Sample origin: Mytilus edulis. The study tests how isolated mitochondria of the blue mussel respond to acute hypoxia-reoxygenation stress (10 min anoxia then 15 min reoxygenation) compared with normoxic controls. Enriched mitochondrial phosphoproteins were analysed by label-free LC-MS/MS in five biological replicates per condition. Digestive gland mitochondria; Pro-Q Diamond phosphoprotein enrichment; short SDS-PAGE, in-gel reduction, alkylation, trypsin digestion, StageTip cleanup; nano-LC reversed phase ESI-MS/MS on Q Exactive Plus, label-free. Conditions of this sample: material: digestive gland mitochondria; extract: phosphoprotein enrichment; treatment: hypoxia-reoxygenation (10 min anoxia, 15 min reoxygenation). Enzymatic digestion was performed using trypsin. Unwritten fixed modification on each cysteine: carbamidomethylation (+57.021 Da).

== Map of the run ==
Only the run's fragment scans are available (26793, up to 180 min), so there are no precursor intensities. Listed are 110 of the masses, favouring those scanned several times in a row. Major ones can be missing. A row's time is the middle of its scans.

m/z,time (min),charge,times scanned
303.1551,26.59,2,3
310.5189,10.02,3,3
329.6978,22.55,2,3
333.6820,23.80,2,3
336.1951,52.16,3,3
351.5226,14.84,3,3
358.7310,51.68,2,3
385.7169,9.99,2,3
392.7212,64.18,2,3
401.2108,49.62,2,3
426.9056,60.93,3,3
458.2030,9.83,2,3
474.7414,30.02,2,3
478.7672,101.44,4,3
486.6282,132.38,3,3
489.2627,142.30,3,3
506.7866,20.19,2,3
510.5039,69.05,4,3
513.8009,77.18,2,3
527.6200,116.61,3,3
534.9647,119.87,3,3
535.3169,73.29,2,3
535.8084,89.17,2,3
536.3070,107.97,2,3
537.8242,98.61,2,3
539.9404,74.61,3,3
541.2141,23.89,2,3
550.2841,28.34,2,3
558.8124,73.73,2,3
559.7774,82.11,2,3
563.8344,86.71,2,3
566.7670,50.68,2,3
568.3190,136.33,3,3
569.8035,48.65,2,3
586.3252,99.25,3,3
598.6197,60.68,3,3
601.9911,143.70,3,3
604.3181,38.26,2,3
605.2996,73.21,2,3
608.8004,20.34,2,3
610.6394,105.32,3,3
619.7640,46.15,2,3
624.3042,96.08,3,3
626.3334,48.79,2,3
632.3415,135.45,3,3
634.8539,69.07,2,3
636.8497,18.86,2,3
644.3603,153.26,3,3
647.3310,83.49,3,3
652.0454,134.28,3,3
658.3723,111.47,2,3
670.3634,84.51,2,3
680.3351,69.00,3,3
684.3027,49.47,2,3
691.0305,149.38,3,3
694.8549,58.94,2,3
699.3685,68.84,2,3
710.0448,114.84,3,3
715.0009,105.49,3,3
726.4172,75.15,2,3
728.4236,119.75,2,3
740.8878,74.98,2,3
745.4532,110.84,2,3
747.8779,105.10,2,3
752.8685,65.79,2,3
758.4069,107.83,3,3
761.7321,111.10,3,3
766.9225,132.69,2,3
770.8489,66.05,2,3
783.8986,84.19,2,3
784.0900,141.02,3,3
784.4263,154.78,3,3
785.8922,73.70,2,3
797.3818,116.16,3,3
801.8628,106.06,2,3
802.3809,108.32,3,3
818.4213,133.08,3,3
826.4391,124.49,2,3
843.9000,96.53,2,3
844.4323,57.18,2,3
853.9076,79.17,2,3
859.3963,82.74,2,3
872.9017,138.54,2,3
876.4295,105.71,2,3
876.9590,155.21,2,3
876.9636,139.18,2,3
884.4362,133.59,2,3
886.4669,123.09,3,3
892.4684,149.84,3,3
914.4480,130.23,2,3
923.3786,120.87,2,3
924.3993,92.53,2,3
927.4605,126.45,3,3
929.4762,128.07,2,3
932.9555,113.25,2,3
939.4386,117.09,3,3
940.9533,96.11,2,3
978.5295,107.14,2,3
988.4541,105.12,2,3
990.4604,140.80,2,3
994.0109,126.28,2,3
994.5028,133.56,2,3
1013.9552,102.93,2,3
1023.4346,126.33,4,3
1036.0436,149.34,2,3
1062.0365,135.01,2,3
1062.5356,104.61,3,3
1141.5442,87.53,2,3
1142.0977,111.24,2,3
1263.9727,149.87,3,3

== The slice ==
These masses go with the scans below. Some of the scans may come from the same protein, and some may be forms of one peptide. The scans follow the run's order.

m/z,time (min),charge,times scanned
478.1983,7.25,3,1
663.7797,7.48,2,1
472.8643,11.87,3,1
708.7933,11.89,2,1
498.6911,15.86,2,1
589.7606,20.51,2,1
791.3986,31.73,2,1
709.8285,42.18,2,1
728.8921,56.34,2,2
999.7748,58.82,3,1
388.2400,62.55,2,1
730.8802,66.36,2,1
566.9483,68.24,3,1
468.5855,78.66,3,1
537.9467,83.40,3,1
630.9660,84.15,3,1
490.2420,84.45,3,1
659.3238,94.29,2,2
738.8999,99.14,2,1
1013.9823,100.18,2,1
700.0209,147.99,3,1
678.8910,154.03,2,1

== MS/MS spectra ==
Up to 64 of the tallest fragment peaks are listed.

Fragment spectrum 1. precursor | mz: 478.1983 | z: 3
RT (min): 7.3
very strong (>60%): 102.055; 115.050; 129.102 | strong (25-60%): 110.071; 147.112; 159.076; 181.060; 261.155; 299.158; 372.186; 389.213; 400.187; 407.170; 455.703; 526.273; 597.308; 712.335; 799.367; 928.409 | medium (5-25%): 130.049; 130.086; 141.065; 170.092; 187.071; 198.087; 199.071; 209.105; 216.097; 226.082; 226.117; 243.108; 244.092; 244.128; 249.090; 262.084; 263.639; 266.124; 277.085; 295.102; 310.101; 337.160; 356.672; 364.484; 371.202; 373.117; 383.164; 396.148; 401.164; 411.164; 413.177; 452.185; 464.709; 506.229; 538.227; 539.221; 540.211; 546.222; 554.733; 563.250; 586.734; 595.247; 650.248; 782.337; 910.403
ID: GGENM(ox)ESDAHQNK
Probability: 99%
Could also be: none in contention
Source protein: TMED2 (MEDL_67900, A0A8S3VIF2)
Interpreted peaks: imm. E at 102.055 | imm. H at 110.071 | b2 at 115.050 | y1-H2O at 129.102 | y1-NH3 at 130.086 | y1 at 147.112 | internal GE-CO at 159.076 | internal GE at 187.071 | internal AH at 209.105 | a3 at 216.097 | b3-H2O at 226.082 | internal QN at 243.108 | b3 at 244.092 | y2-NH3 at 244.128 | internal M(ox)E-CO at 249.090 | y2 at 261.155 | internal NM(ox) at 262.084 | y4^2 at 263.639 | internal HQ at 266.124 | internal M(ox)E at 277.085 | y5^2 at 299.158 | internal AHQ at 337.160 | y6^2 at 356.672 | y3-H2O at 371.202 | y3-NH3 at 372.186 | y3 at 389.213 | y7^2 at 400.187 | internal SDAH at 411.164 | internal DAHQ at 452.185 | y8-H2O^2 at 455.703 | y8^2 at 464.709 | y9-CH4SO^2 at 506.229 | y4 at 526.273 | y9^2 at 538.227 | y10-CH4SO^2 at 563.250 | y10-NH3^2 at 586.734 | y10^2 at 595.247 | y5 at 597.308 | y6 at 712.335 | y7-NH3 at 782.337 | y7 at 799.367 | y8-H2O at 910.403 | y8 at 928.409

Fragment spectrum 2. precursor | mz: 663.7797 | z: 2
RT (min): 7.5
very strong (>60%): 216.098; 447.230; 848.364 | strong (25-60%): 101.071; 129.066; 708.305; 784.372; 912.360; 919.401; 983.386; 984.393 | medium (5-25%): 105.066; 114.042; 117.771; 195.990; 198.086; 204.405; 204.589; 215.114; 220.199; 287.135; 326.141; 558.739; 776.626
ID: GASQAGM(ox)NM(ox)GNTR
Probability: 99%
Could also be: none in contention
Source protein: Transgelin (MEDL_38636, A0A8S3T4M4)
Interpreted peaks: a2 at 101.071 | b2 at 129.066 | b3-H2O at 198.086 | b3 at 216.098 | internal ASQ at 287.135 | b4-H2O at 326.141 | y4 at 447.230 | y6 at 708.305 | y8-CH4SO at 848.364 | y8 at 912.360 | y9-CH4SO at 919.401 | y9 at 983.386 | y9 M+1 at 984.393

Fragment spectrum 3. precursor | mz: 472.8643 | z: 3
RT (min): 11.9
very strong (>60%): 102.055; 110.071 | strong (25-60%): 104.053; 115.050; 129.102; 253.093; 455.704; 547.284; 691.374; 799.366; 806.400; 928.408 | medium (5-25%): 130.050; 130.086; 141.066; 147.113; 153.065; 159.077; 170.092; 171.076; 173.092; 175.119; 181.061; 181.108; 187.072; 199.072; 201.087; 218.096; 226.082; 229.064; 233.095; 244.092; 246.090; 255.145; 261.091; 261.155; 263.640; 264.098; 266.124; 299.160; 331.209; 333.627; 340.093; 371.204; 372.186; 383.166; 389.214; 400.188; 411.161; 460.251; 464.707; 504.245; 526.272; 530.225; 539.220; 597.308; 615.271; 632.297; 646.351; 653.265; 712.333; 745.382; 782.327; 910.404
Relative to scan 1, the neutral mass is about 16.00 Da lighter. Shared peaks include scan 1's y4^2, y5, y5^2, y6, y7, y7^2, y8 and y8^2. Shifted by that mass, divided by the ion's charge: scan 1's y9^2 to 530.225.
ID: GGENMESDAHQNK
Probability: 99%
Could also be: none in contention
Source protein: TMED2 (MEDL_67900, A0A8S3VIF2)
Interpreted peaks: imm. E at 102.055 | imm. M at 104.053 | imm. H at 110.071 | b2 at 115.050 | y1-H2O at 129.102 | y1-NH3 at 130.086 | y1 at 147.113 | internal GE-CO at 159.077 | internal GE at 187.072 | internal NM-CO at 218.096 | b3-H2O at 226.082 | internal ME-CO at 233.095 | b3 at 244.092 | internal NM at 246.090 | internal ME at 261.091 | y2 at 261.155 | y4^2 at 263.640 | internal HQ at 266.124 | y5^2 at 299.160 | y3-H2O at 371.204 | y3-NH3 at 372.186 | y3 at 389.214 | y7^2 at 400.188 | internal SDAH at 411.161 | y8-H2O^2 at 455.704 | y8^2 at 464.707 | y4 at 526.272 | y9^2 at 530.225 | y5 at 597.308 | y6 at 712.333 | y7 at 799.366 | y8-H2O at 910.404 | y8 at 928.408

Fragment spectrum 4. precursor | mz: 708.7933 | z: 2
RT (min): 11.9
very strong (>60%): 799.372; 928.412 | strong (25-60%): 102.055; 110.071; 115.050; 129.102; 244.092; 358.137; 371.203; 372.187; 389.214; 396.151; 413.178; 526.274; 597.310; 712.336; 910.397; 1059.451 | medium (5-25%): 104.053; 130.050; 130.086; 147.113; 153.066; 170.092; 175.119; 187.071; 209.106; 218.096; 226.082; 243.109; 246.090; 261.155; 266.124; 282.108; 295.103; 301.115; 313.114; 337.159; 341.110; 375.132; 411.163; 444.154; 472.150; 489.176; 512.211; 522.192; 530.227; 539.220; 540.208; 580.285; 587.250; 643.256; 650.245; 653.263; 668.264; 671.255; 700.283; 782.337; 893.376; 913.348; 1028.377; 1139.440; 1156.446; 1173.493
The same neutral mass as scan 3, in a different charge state and at about the same time. Shared peaks include scan 3's y2, y3, y4, y5, y6, y7, y8 and y9^2.
ID: GGENMESDAHQNK
Probability: 99%
Could also be: none in contention
Source protein: TMED2 (MEDL_67900, A0A8S3VIF2)
Interpreted peaks: imm. E at 102.055 | imm. M at 104.053 | imm. H at 110.071 | b2 at 115.050 | y1-H2O at 129.102 | y1-NH3 at 130.086 | y1 at 147.113 | internal GE at 187.071 | internal NM-CO at 218.096 | b3-H2O at 226.082 | internal QN at 243.109 | b3 at 244.092 | internal NM at 246.090 | y2 at 261.155 | internal HQ at 266.124 | internal GEN at 301.115 | internal AHQ at 337.159 | b4-NH3 at 341.110 | b4 at 358.137 | y3-H2O at 371.203 | y3-NH3 at 372.187 | internal ENM at 375.132 | y3 at 389.214 | internal SDAH at 411.163 | b5-NH3 at 472.150 | b5 at 489.176 | y4 at 526.274 | y9^2 at 530.227 | y5-NH3 at 580.285 | y10^2 at 587.250 | y5 at 597.310 | y11-NH3^2 at 643.256 | p-NH3^2 at 700.283 | y6 at 712.336 | y7-NH3 at 782.337 | y7 at 799.372 | y8-H2O at 910.397 | y8 at 928.412 | b10 at 1028.377 | y9 at 1059.451 | y10 at 1173.493

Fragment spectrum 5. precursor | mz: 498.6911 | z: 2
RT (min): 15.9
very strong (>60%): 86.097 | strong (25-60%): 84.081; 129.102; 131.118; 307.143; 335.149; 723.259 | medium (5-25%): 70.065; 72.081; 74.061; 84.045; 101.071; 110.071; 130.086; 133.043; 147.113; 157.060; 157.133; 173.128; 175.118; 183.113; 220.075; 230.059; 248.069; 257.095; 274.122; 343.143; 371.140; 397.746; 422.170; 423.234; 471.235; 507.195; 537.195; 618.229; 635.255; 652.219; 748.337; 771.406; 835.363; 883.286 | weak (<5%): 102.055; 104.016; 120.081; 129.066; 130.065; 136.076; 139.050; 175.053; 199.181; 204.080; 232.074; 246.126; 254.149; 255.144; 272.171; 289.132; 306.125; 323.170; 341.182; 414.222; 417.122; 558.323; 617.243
ID: LCADDDCK
Probability: 99%
Could also be: none in contention
Source protein: SH3 domain-containing protein (MEDL_41849, A0A8S3TC20)
Interpreted peaks: imm. K-NH3 at 84.081 | imm. L/I at 86.097 | y1-H2O at 129.102 | y1-NH3 at 130.086 | imm. C(cam) at 133.043 | y1 at 147.113 | a2 at 246.126 | b2 at 274.122 | y2-H2O at 289.132 | y2 at 307.143 | internal ADDD at 417.122 | y3 at 422.170 | y4 at 537.195 | y5 at 652.219 | y6 at 723.259 | y7 at 883.286

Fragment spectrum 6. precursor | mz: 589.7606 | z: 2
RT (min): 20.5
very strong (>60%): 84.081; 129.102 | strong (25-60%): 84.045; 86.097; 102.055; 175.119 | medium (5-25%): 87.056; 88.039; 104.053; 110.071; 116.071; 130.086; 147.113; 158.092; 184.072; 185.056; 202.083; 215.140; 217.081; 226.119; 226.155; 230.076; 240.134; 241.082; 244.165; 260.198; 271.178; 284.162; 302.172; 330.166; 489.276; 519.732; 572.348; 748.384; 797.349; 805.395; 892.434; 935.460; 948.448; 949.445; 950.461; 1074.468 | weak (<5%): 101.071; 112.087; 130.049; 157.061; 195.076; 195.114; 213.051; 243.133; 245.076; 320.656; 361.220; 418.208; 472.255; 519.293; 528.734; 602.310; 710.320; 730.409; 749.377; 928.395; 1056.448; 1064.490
ID: NDGSGCVQSVR
Probability: 90%
Could also be: none in contention
Source protein: Inactive rhomboid protein 1 (MEDL_20886, A0A8S3REQ1)
Interpreted peaks: imm. Q-NH3 at 84.045 | a1 at 87.056 | imm. D at 88.039 | imm. Q at 101.071 | imm. R-NH3 at 112.087 | y1-NH3 at 158.092 | y1 at 175.119 | a2 at 202.083 | b2-NH3 at 213.051 | b2 at 230.076 | y3 at 361.220 | y4-NH3 at 472.255 | y4 at 489.276 | y6 at 748.384 | y7 at 805.395 | y8 at 892.434 | y9 at 949.445 | y10 at 1064.490

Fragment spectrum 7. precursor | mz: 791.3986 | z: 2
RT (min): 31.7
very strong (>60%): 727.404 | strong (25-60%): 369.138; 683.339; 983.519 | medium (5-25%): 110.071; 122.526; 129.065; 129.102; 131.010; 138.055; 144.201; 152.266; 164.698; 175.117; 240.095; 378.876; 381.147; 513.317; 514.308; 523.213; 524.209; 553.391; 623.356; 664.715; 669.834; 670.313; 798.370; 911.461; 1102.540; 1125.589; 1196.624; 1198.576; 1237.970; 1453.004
ID: QEQATLIQHEEQK
Probability: 90%
Could also be: none in contention
Source protein: Intraflagellar transport protein 81 homolog (MEDL_27289, A0A8S3RYH3)
Interpreted peaks: imm. H at 110.071 | y1-H2O at 129.102 | b2-H2O at 240.095 | b3-NH3 at 369.138 | internal QHEE at 524.209 | y5 at 670.313 | y6 at 798.370 | y7 at 911.461 | y9 at 1125.589 | y10 at 1196.624

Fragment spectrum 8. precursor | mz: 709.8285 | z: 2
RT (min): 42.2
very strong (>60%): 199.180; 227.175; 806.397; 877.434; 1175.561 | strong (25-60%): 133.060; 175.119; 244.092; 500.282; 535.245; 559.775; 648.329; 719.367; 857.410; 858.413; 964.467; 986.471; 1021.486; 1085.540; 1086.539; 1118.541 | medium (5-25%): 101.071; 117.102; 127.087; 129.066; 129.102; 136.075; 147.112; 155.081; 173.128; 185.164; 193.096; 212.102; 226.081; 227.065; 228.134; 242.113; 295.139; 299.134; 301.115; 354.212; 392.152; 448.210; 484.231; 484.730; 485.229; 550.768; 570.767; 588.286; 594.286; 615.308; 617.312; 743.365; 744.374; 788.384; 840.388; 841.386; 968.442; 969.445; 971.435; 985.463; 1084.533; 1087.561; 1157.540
ID: DQGPGSASALSSGER
Probability: 99%
Could also be: none in contention
Source protein: glycogenin glucosyltransferase (MEDL_15825, A0A8S3R298)
Interpreted peaks: imm. Q at 101.071 | internal GP-CO at 127.087 | internal GP at 155.081 | y1 at 175.119 | internal GPG at 212.102 | b2-H2O at 226.081 | b2-NH3 at 227.065 | internal PGS at 242.113 | b2 at 244.092 | internal GPGS at 299.134 | b3 at 301.115 | y4 at 448.210 | y5 at 535.245 | y12-H2O^2 at 550.768 | y12^2 at 559.775 | y13^2 at 588.286 | y6 at 648.329 | y7 at 719.367 | y8-H2O at 788.384 | y8 at 806.397 | y9 at 877.434 | y10 at 964.467 | b11 at 971.435 | y11 at 1021.486 | y12 at 1118.541 | y13 at 1175.561

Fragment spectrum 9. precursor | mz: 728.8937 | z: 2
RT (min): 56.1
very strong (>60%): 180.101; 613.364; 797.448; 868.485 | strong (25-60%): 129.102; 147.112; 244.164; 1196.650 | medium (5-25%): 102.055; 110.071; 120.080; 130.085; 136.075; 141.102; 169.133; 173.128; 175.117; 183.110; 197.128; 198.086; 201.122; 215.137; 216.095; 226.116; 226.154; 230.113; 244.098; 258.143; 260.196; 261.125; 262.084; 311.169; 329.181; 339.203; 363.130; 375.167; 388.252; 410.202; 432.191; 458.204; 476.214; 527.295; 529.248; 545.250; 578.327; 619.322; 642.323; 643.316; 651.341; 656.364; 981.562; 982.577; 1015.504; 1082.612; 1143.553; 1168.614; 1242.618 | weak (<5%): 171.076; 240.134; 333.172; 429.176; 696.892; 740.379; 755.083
ID: LM(ox)NTLAPSPQLQK
Probability: 99%
Could also be: none in contention
Source protein: Transgelin (MEDL_38636, A0A8S3T4M4)
Interpreted peaks: y1-H2O at 129.102 | y1-NH3 at 130.085 | y1 at 147.112 | b2-CH4SO at 197.128 | internal NT-H2O at 198.086 | internal TL at 215.137 | internal NT at 216.095 | internal PQ at 226.116 | y2-NH3 at 258.143 | b2 at 261.125 | internal M(ox)N at 262.084 | b3-CH4SO at 311.169 | internal NTL at 329.181 | internal PQL at 339.203 | internal M(ox)NT at 363.130 | b3 at 375.167 | y3 at 388.252 | internal PSPQ at 410.202 | b4-H2O at 458.204 | b4 at 476.214 | y5 at 613.364 | b6-H2O at 642.323 | b6-NH3 at 643.316 | internal PSPQLQ at 651.341 | p-CH4SO^2 at 696.892 | y7 at 797.448 | y8 at 868.485 | y9 at 981.562 | y10 at 1082.612 | y11 at 1196.650

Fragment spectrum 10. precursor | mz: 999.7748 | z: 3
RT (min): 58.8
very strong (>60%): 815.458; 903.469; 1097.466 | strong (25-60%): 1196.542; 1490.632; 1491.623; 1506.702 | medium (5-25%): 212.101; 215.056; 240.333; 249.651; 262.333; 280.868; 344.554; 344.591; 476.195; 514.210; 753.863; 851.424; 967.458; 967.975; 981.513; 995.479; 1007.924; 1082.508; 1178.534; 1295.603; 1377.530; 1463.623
ID: SQNYDHENSSTNLPNVNSGSSSSLTSNR with an M+1 precursor
Probability: 75%
Could also be: none in contention
Source protein: PPP1R16A (MEDL_64083, A0A8S3VCF6), if the peptide is right
Interpreted peaks: y15^2 at 753.863 | y8 at 851.424 | y10 at 995.479 | y11 at 1082.508 | y12-H2O at 1178.534 | y12 at 1196.542 | y13 at 1295.603 | b12 at 1377.530 | b13 at 1490.632 | b13 M+1 at 1491.623 | y15 at 1506.702

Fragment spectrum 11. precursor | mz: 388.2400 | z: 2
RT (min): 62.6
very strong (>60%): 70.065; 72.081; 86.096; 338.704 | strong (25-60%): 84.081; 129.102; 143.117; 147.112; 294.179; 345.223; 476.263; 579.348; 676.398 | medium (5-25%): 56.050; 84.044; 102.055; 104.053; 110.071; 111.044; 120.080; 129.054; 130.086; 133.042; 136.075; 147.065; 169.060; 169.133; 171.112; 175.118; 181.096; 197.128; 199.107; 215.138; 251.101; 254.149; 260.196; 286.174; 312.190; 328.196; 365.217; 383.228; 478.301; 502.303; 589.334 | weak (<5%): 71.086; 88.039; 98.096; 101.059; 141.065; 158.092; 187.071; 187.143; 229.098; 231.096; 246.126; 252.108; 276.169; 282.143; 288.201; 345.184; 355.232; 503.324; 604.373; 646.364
ID: VPTLAFK
Probability: 99%
Could also be: none in contention
Source protein: Transgelin (MEDL_38636, A0A8S3T4M4)
Interpreted peaks: imm. P at 70.065 | imm. V at 72.081 | imm. K-NH3 at 84.081 | imm. L/I at 86.096 | imm. F at 120.080 | y1-H2O at 129.102 | y1-NH3 at 130.086 | y1 at 147.112 | a2 at 169.133 | internal PT-CO at 171.112 | internal PT-H2O at 181.096 | internal TL-CO at 187.143 | b2 at 197.128 | internal PT at 199.107 | internal TL at 215.138 | y2-H2O at 276.169 | internal TLA at 286.174 | y2 at 294.179 | internal PTL at 312.190 | y6^2 at 338.704 | y3 at 365.217 | internal PTLA at 383.228 | y4 at 478.301 | y5 at 579.348 | y6 at 676.398

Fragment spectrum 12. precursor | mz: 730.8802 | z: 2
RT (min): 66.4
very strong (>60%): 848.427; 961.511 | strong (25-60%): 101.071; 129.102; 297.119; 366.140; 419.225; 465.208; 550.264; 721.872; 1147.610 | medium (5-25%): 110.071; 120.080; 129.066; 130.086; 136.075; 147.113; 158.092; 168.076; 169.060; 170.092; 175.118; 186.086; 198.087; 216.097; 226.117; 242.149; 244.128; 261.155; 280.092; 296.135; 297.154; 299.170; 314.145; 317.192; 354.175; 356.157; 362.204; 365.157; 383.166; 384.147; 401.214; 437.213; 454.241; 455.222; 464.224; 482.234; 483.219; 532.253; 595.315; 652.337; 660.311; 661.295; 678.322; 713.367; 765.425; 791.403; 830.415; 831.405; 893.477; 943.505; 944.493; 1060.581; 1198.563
ID: QGQSVIGLQMGTNK
Probability: 99%
Could also be: none in contention
Source protein: Transgelin (MEDL_38636, A0A8S3T4M4)
Interpreted peaks: a1 at 101.071 | y1-H2O at 129.102 | y1-NH3 at 130.086 | y1 at 147.113 | a2 at 158.092 | b2-H2O at 168.076 | b2-NH3 at 169.060 | b2 at 186.086 | internal QS-H2O at 198.087 | internal QS at 216.097 | internal LQ at 242.149 | y2-NH3 at 244.128 | y2 at 261.155 | b3-H2O at 296.135 | b3-NH3 at 297.119 | internal GLQ at 299.170 | b3 at 314.145 | y3 at 362.204 | b4-H2O at 383.166 | b4-NH3 at 384.147 | y4-H2O at 401.214 | y4 at 419.225 | b5-H2O at 482.234 | b5-NH3 at 483.219 | y5-H2O at 532.253 | y5 at 550.264 | b6-H2O at 595.315 | b7-H2O at 652.337 | y6-H2O at 660.311 | y6-NH3 at 661.295 | y6 at 678.322 | p-H2O^2 at 721.872 | b8-H2O at 765.425 | y7 at 791.403 | y8-H2O at 830.415 | y8-NH3 at 831.405 | y8 at 848.427 | b9-H2O at 893.477 | y9-H2O at 943.505 | y9-NH3 at 944.493 | y9 at 961.511 | y10 at 1060.581 | y11 at 1147.610

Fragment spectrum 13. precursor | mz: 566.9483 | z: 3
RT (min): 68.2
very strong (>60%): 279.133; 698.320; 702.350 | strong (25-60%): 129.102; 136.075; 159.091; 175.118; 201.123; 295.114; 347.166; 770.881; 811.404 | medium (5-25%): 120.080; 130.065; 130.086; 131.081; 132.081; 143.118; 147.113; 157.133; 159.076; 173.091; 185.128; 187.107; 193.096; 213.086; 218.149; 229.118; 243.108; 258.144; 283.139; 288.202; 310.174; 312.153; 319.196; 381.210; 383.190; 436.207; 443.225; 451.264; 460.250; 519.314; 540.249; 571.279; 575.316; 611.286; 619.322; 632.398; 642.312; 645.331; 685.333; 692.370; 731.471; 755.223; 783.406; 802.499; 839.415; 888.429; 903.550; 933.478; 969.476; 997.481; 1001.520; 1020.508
ID: SAGNRPDLWGGQIGDR
Probability: 99%
Could also be: none in contention
Source protein: SH3 domain-containing protein (MEDL_41849, A0A8S3TC20)
Interpreted peaks: a2 at 131.081 | b2 at 159.076 | imm. W at 159.091 | y1 at 175.118 | internal DL-CO at 201.123 | internal PD at 213.086 | internal DL at 229.118 | internal AGN at 243.108 | y3 at 347.166 | y8-NH3^2 at 436.207 | y4-NH3 at 443.225 | y4 at 460.250 | y5-NH3 at 571.279 | b12-H2O^2 at 611.286 | y6 at 645.331 | b7 at 698.320 | y7 at 702.350 | y14^2 at 770.881 | a8 at 783.406 | b8 at 811.404 | y8 at 888.429 | b9 at 997.481 | y9 at 1001.520

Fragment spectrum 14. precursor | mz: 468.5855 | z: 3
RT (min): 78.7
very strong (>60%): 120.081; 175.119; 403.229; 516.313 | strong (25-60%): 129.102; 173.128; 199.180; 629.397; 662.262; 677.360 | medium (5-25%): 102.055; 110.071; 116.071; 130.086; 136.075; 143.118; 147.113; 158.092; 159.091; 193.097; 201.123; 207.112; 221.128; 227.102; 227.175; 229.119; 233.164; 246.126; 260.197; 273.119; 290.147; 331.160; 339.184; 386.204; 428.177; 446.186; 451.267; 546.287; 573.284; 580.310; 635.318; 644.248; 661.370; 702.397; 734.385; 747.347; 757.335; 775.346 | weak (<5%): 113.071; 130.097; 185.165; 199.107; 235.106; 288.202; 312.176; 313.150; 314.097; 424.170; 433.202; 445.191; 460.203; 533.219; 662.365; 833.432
ID: DSKDSEILIIDR
Probability: 99%
Could also be: none in contention
Source protein: Phosphatidylinositol-3-phosphatase SAC1 (MEDL_28240, A0A8S3S599)
Interpreted peaks: imm. E at 102.055 | y1-NH3 at 158.092 | y1 at 175.119 | internal IL-CO at 199.180 | internal ID-CO at 201.123 | internal IL at 227.175 | internal ID at 229.119 | y2-NH3 at 273.119 | y2 at 290.147 | b3-H2O at 313.150 | b3 at 331.160 | y3-NH3 at 386.204 | y3 at 403.229 | b4-H2O at 428.177 | internal DSEI at 445.191 | b4 at 446.186 | internal KDSE at 460.203 | y4 at 516.313 | b5 at 533.219 | y5 at 629.397 | b6-H2O at 644.248 | b6 at 662.262 | a7 at 747.347 | b7-H2O at 757.335 | b7 at 775.346

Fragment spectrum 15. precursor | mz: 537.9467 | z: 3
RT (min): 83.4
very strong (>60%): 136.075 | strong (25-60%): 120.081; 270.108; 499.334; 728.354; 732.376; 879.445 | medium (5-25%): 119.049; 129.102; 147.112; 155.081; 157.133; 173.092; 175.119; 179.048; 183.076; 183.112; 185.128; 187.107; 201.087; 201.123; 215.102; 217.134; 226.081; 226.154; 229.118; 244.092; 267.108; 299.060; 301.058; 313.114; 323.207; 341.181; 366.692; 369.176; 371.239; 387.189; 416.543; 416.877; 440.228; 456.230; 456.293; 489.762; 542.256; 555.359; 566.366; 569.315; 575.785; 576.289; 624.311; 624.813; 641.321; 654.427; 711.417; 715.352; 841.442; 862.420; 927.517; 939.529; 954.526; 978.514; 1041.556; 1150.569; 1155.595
ID: IDVENSLLSVHEEK
Probability: 99%
Could also be: none in contention
Source protein: Large ribosomal subunit protein mL46 (MEDL_8385, A0A8S3QBV8)
Interpreted peaks: y1-H2O at 129.102 | y1 at 147.112 | a2 at 201.123 | b2 at 229.118 | y3-H2O at 387.189 | y4 at 542.256 | y5 at 641.321 | y6 at 728.354 | y7 at 841.442 | y8 at 954.526 | y9 at 1041.556 | y10 at 1155.595

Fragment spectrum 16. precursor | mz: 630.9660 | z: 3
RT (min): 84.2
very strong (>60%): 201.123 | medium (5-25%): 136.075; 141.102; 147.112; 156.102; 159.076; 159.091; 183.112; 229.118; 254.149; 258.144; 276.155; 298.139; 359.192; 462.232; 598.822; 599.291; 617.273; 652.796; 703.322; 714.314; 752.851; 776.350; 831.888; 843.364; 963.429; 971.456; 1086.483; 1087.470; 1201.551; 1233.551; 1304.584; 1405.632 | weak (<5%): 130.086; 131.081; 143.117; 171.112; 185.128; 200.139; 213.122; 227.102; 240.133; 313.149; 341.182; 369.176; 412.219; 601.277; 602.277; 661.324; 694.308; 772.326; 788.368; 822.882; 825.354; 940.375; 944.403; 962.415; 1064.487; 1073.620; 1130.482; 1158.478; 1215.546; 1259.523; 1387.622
ID: DISAVTAFDKEDHWEK
Probability: 99%
Could also be: none in contention
Source protein: Large ribosomal subunit protein mL46 (MEDL_8385, A0A8S3QBV8)
Interpreted peaks: y1-NH3 at 130.086 | internal SA-CO at 131.081 | internal AV-CO at 143.117 | y1 at 147.112 | internal SA at 159.076 | imm. W at 159.091 | internal AV at 171.112 | a2 at 201.123 | b2 at 229.118 | y2-H2O at 258.144 | y2 at 276.155 | b3-H2O at 298.139 | internal SAVT at 359.192 | b4-H2O at 369.176 | y3 at 462.232 | y4 at 599.291 | y9^2 at 617.273 | y10^2 at 652.796 | y11-H2O^2 at 694.308 | y11^2 at 703.322 | y5 at 714.314 | y12^2 at 752.851 | y13^2 at 788.368 | y14-H2O^2 at 822.882 | y6-H2O at 825.354 | y14^2 at 831.888 | y6 at 843.364 | y7 at 971.456 | y8 at 1086.483 | y9-H2O at 1215.546 | y9 at 1233.551 | y10 at 1304.584 | y11-H2O at 1387.622 | y11 at 1405.632

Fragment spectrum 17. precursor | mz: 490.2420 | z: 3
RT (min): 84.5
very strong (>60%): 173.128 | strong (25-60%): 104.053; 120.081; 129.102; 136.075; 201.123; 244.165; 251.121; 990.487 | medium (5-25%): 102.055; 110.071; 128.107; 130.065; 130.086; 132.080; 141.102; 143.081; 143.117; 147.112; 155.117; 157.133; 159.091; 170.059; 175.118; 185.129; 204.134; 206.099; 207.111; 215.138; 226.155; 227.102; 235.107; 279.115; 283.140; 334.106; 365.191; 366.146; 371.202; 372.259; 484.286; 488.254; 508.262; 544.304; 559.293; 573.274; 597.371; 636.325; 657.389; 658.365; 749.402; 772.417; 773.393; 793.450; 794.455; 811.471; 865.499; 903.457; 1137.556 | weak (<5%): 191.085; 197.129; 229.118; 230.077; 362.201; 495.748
ID: TVMFSMDLGDKPK
Probability: 99%
Could also be: none in contention
Source protein: TMED2 (MEDL_67900, A0A8S3VIF2)
Interpreted peaks: imm. M at 104.053 | imm. F at 120.081 | y1-H2O at 129.102 | y1-NH3 at 130.086 | y1 at 147.112 | a2 at 173.128 | b2 at 201.123 | internal FS-CO at 207.111 | y2-H2O at 226.155 | internal DL at 229.118 | internal FS at 235.107 | y2 at 244.165 | internal MF-CO at 251.121 | internal MF at 279.115 | internal SMD at 334.106 | internal MFS at 366.146 | y3 at 372.259 | y9^2 at 495.748 | y5 at 544.304 | y6 at 657.389 | y7 at 772.417 | y8 at 903.457 | y9 at 990.487 | y10 at 1137.556

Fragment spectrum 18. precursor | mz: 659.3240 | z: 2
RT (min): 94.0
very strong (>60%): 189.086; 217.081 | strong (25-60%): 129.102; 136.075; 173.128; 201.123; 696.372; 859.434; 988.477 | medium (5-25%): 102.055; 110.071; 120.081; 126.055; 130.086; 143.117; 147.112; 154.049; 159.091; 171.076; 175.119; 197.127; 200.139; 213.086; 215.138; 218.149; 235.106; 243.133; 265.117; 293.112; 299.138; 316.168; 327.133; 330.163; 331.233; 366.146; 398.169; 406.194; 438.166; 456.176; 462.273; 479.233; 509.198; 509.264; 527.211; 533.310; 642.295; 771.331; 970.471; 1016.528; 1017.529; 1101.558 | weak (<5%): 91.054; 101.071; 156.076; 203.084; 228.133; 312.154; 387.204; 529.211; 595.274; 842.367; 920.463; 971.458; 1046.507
ID: not identified

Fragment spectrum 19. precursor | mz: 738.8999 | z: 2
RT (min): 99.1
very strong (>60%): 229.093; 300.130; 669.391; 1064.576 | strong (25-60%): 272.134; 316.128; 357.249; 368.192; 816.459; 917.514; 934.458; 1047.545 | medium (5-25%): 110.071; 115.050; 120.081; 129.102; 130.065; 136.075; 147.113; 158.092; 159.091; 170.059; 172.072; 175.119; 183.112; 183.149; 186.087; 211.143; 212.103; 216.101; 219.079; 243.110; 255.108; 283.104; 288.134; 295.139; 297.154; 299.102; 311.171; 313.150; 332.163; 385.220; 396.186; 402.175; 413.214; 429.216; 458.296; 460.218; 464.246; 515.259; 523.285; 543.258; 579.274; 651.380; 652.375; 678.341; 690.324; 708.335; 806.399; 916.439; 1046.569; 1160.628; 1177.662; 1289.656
ID: GGNAIFTFPNTPIK
Probability: 99%
Could also be: none in contention
Source protein: Sulfide:quinone oxidoreductase, mitochondrial (MEDL_8867, A0A8S3QE95)
Interpreted peaks: b2 at 115.050 | imm. F at 120.081 | y1-H2O at 129.102 | y1 at 147.113 | internal NA-CO at 158.092 | internal GN at 172.072 | internal PI-CO at 183.149 | internal NA at 186.087 | internal PI at 211.143 | internal PN at 212.103 | b3 at 229.093 | internal GNA at 243.110 | a4 at 272.134 | b4-NH3 at 283.104 | internal PNT-H2O at 295.139 | b4 at 300.130 | internal PNT at 313.150 | y3 at 357.249 | a5 at 385.220 | b5-NH3 at 396.186 | b5 at 413.214 | y4 at 458.296 | internal TFPN at 460.218 | internal PNTPI at 523.285 | b6-NH3 at 543.258 | y6-H2O at 651.380 | y6 at 669.391 | y7 at 816.459 | y8 at 917.514 | y9-H2O at 1046.569 | y9-NH3 at 1047.545 | y9 at 1064.576 | y10-NH3 at 1160.628 | y10 at 1177.662

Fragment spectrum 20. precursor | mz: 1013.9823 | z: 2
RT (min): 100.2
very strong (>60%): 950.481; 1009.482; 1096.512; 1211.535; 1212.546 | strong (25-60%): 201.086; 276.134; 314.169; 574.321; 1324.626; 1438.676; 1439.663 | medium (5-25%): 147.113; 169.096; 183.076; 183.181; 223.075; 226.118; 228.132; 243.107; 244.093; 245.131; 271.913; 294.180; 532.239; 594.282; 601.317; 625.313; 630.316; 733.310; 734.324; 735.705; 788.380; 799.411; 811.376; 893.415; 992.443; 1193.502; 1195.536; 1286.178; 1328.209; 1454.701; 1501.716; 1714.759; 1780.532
ID: EAIFQNLDSPTGETETFK
Probability: 99%
Could also be: none in contention
Source protein: Sulfide:quinone oxidoreductase, mitochondrial (MEDL_8867, A0A8S3QE95)
Interpreted peaks: y1 at 147.113 | b2-H2O at 183.076 | b2 at 201.086 | internal NL at 228.132 | internal QN at 243.107 | internal FQ at 276.134 | y2 at 294.180 | b3 at 314.169 | y5 at 625.313 | y7 at 811.376 | y9-NH3 at 992.443 | y9 at 1009.482 | y10 at 1096.512 | y11 at 1211.535 | y11 M+1 at 1212.546 | y12 at 1324.626 | y13 at 1438.676

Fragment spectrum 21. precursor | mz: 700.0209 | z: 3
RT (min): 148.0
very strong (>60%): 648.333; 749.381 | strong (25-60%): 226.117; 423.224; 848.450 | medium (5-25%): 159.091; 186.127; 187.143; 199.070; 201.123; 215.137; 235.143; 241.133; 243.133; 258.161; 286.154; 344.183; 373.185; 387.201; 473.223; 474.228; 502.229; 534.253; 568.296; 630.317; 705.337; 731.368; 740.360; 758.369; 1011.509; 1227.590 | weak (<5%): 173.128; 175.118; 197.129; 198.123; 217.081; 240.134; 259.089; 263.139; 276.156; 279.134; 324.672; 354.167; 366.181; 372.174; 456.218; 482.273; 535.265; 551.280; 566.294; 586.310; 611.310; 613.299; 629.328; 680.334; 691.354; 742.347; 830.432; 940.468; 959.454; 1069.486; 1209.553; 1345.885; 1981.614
ID: WVTLEELSEYVTPQFEK
Probability: 99%
Could also be: none in contention
Source protein: Large ribosomal subunit protein mL46 (MEDL_8385, A0A8S3QBV8)
Interpreted peaks: imm. W at 159.091 | internal VT-CO at 173.128 | internal TL-CO at 187.143 | internal TL-H2O at 197.129 | internal PQ-CO at 198.123 | internal SE-H2O at 199.070 | internal VT at 201.123 | internal TL at 215.137 | internal SE at 217.081 | internal PQ at 226.117 | internal YV-CO at 235.143 | internal LE at 243.133 | a2 at 258.161 | internal EE at 259.089 | internal YV at 263.139 | y2 at 276.156 | b2 at 286.154 | y5^2 at 324.672 | internal TLE at 344.183 | internal LEE-H2O at 354.167 | internal LEE at 372.174 | internal PQF at 373.185 | b3 at 387.201 | y3 at 423.224 | internal TLEE at 473.223 | b4-H2O at 482.273 | internal PQFE at 502.229 | y4-NH3 at 534.253 | y4 at 551.280 | b5-H2O at 611.310 | b5 at 629.328 | y5-H2O at 630.317 | y5 at 648.333 | y6-H2O at 731.368 | b6-H2O at 740.360 | y6 at 749.381 | b6 at 758.369 | y7-H2O at 830.432 | y7 at 848.450 | b8-H2O at 940.468 | y8 at 1011.509 | y10 at 1227.590

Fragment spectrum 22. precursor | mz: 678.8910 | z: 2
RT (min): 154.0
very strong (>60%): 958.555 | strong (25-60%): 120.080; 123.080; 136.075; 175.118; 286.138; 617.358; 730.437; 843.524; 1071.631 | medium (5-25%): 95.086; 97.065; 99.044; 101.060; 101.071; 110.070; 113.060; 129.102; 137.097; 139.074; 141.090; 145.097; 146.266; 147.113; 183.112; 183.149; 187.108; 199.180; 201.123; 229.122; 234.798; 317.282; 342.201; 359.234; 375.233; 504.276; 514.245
ID: GDILDLLLETVR
Probability: 99%
Could also be: none in contention
Source protein: ARMC2 (MEDL_4387, A0A8S3PZ23)
Interpreted peaks: y1 at 175.118 | internal TV-H2O at 183.112 | internal TV at 201.123 | b3 at 286.138 | internal DIL at 342.201 | y3 at 375.233 | y4 at 504.276 | b5 at 514.245 | y5 at 617.358 | y6 at 730.437 | y7 at 843.524 | y8 at 958.555 | y9 at 1071.631

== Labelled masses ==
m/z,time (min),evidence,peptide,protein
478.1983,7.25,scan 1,GGENM(ox)ESDAHQNK,TMED2 (A0A8S3VIF2)
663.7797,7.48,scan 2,GASQAGM(ox)NM(ox)GNTR,Transgelin (A0A8S3T4M4)
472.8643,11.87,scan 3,GGENMESDAHQNK,TMED2 (A0A8S3VIF2)
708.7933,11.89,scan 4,GGENMESDAHQNK,TMED2 (A0A8S3VIF2)
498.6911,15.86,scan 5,LCADDDCK,SH3 domain-containing protein (A0A8S3TC20)
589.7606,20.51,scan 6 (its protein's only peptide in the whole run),NDGSGCVQSVR,Inactive rhomboid protein 1 (A0A8S3REQ1) (rests on one peptide)
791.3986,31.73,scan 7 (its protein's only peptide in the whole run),QEQATLIQHEEQK,Intraflagellar transport protein 81 homolog (A0A8S3RYH3) (rests on one peptide)
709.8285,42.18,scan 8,DQGPGSASALSSGER,glycogenin glucosyltransferase (A0A8S3R298)
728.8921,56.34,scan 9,LM(ox)NTLAPSPQLQK,Transgelin (A0A8S3T4M4)
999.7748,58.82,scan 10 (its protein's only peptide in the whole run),SQNYDHENSSTNLPNVNSGSSSSLTSNR with an M+1 precursor (uncertain),"PPP1R16A (A0A8S3VCF6), if the peptide is right (rests on one peptide)"
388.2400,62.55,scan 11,VPTLAFK,Transgelin (A0A8S3T4M4)
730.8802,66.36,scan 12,QGQSVIGLQMGTNK,Transgelin (A0A8S3T4M4)
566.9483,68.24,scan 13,SAGNRPDLWGGQIGDR,SH3 domain-containing protein (A0A8S3TC20)
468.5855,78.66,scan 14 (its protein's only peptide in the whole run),DSKDSEILIIDR,Phosphatidylinositol-3-phosphatase SAC1 (A0A8S3S599) (rests on one peptide)
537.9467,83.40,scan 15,IDVENSLLSVHEEK,Large ribosomal subunit protein mL46 (A0A8S3QBV8)
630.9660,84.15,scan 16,DISAVTAFDKEDHWEK,Large ribosomal subunit protein mL46 (A0A8S3QBV8)
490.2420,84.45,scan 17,TVMFSMDLGDKPK,TMED2 (A0A8S3VIF2)
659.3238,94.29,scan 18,no label,-
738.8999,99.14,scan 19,GGNAIFTFPNTPIK,"Sulfide:quinone oxidoreductase, mitochondrial (A0A8S3QE95)"
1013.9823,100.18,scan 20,EAIFQNLDSPTGETETFK,"Sulfide:quinone oxidoreductase, mitochondrial (A0A8S3QE95)"
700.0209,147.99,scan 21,WVTLEELSEYVTPQFEK,Large ribosomal subunit protein mL46 (A0A8S3QBV8)
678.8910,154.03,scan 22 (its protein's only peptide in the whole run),GDILDLLLETVR,ARMC2 (A0A8S3PZ23) (rests on one peptide)

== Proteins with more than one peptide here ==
- Scans 1, 3, 4 and 17: 2 peptides of TMED2 (MEDL_67900, A0A8S3VIF2). These scans cover residues 108-133 of its 205 residues.
- Scans 2, 9, 11 and 12: 4 peptides of Transgelin (MEDL_38636, A0A8S3T4M4). These scans cover residues 64-76, 82-88 and 163-189 of its 193 residues.
- Scans 5 and 13: 2 peptides of SH3 domain-containing protein (MEDL_41849, A0A8S3TC20). These scans cover residues 35-42 and 76-91 of its 701 residues.
- Scans 15, 16 and 21: 3 peptides of Large ribosomal subunit protein mL46 (MEDL_8385, A0A8S3QBV8). These scans cover residues 67-80, 107-122 and 252-268 of its 277 residues.
- Scans 19 and 20: 2 peptides of Sulfide:quinone oxidoreductase, mitochondrial (MEDL_8867, A0A8S3QE95). These scans cover residues 130-143 and 215-232 of its 552 residues.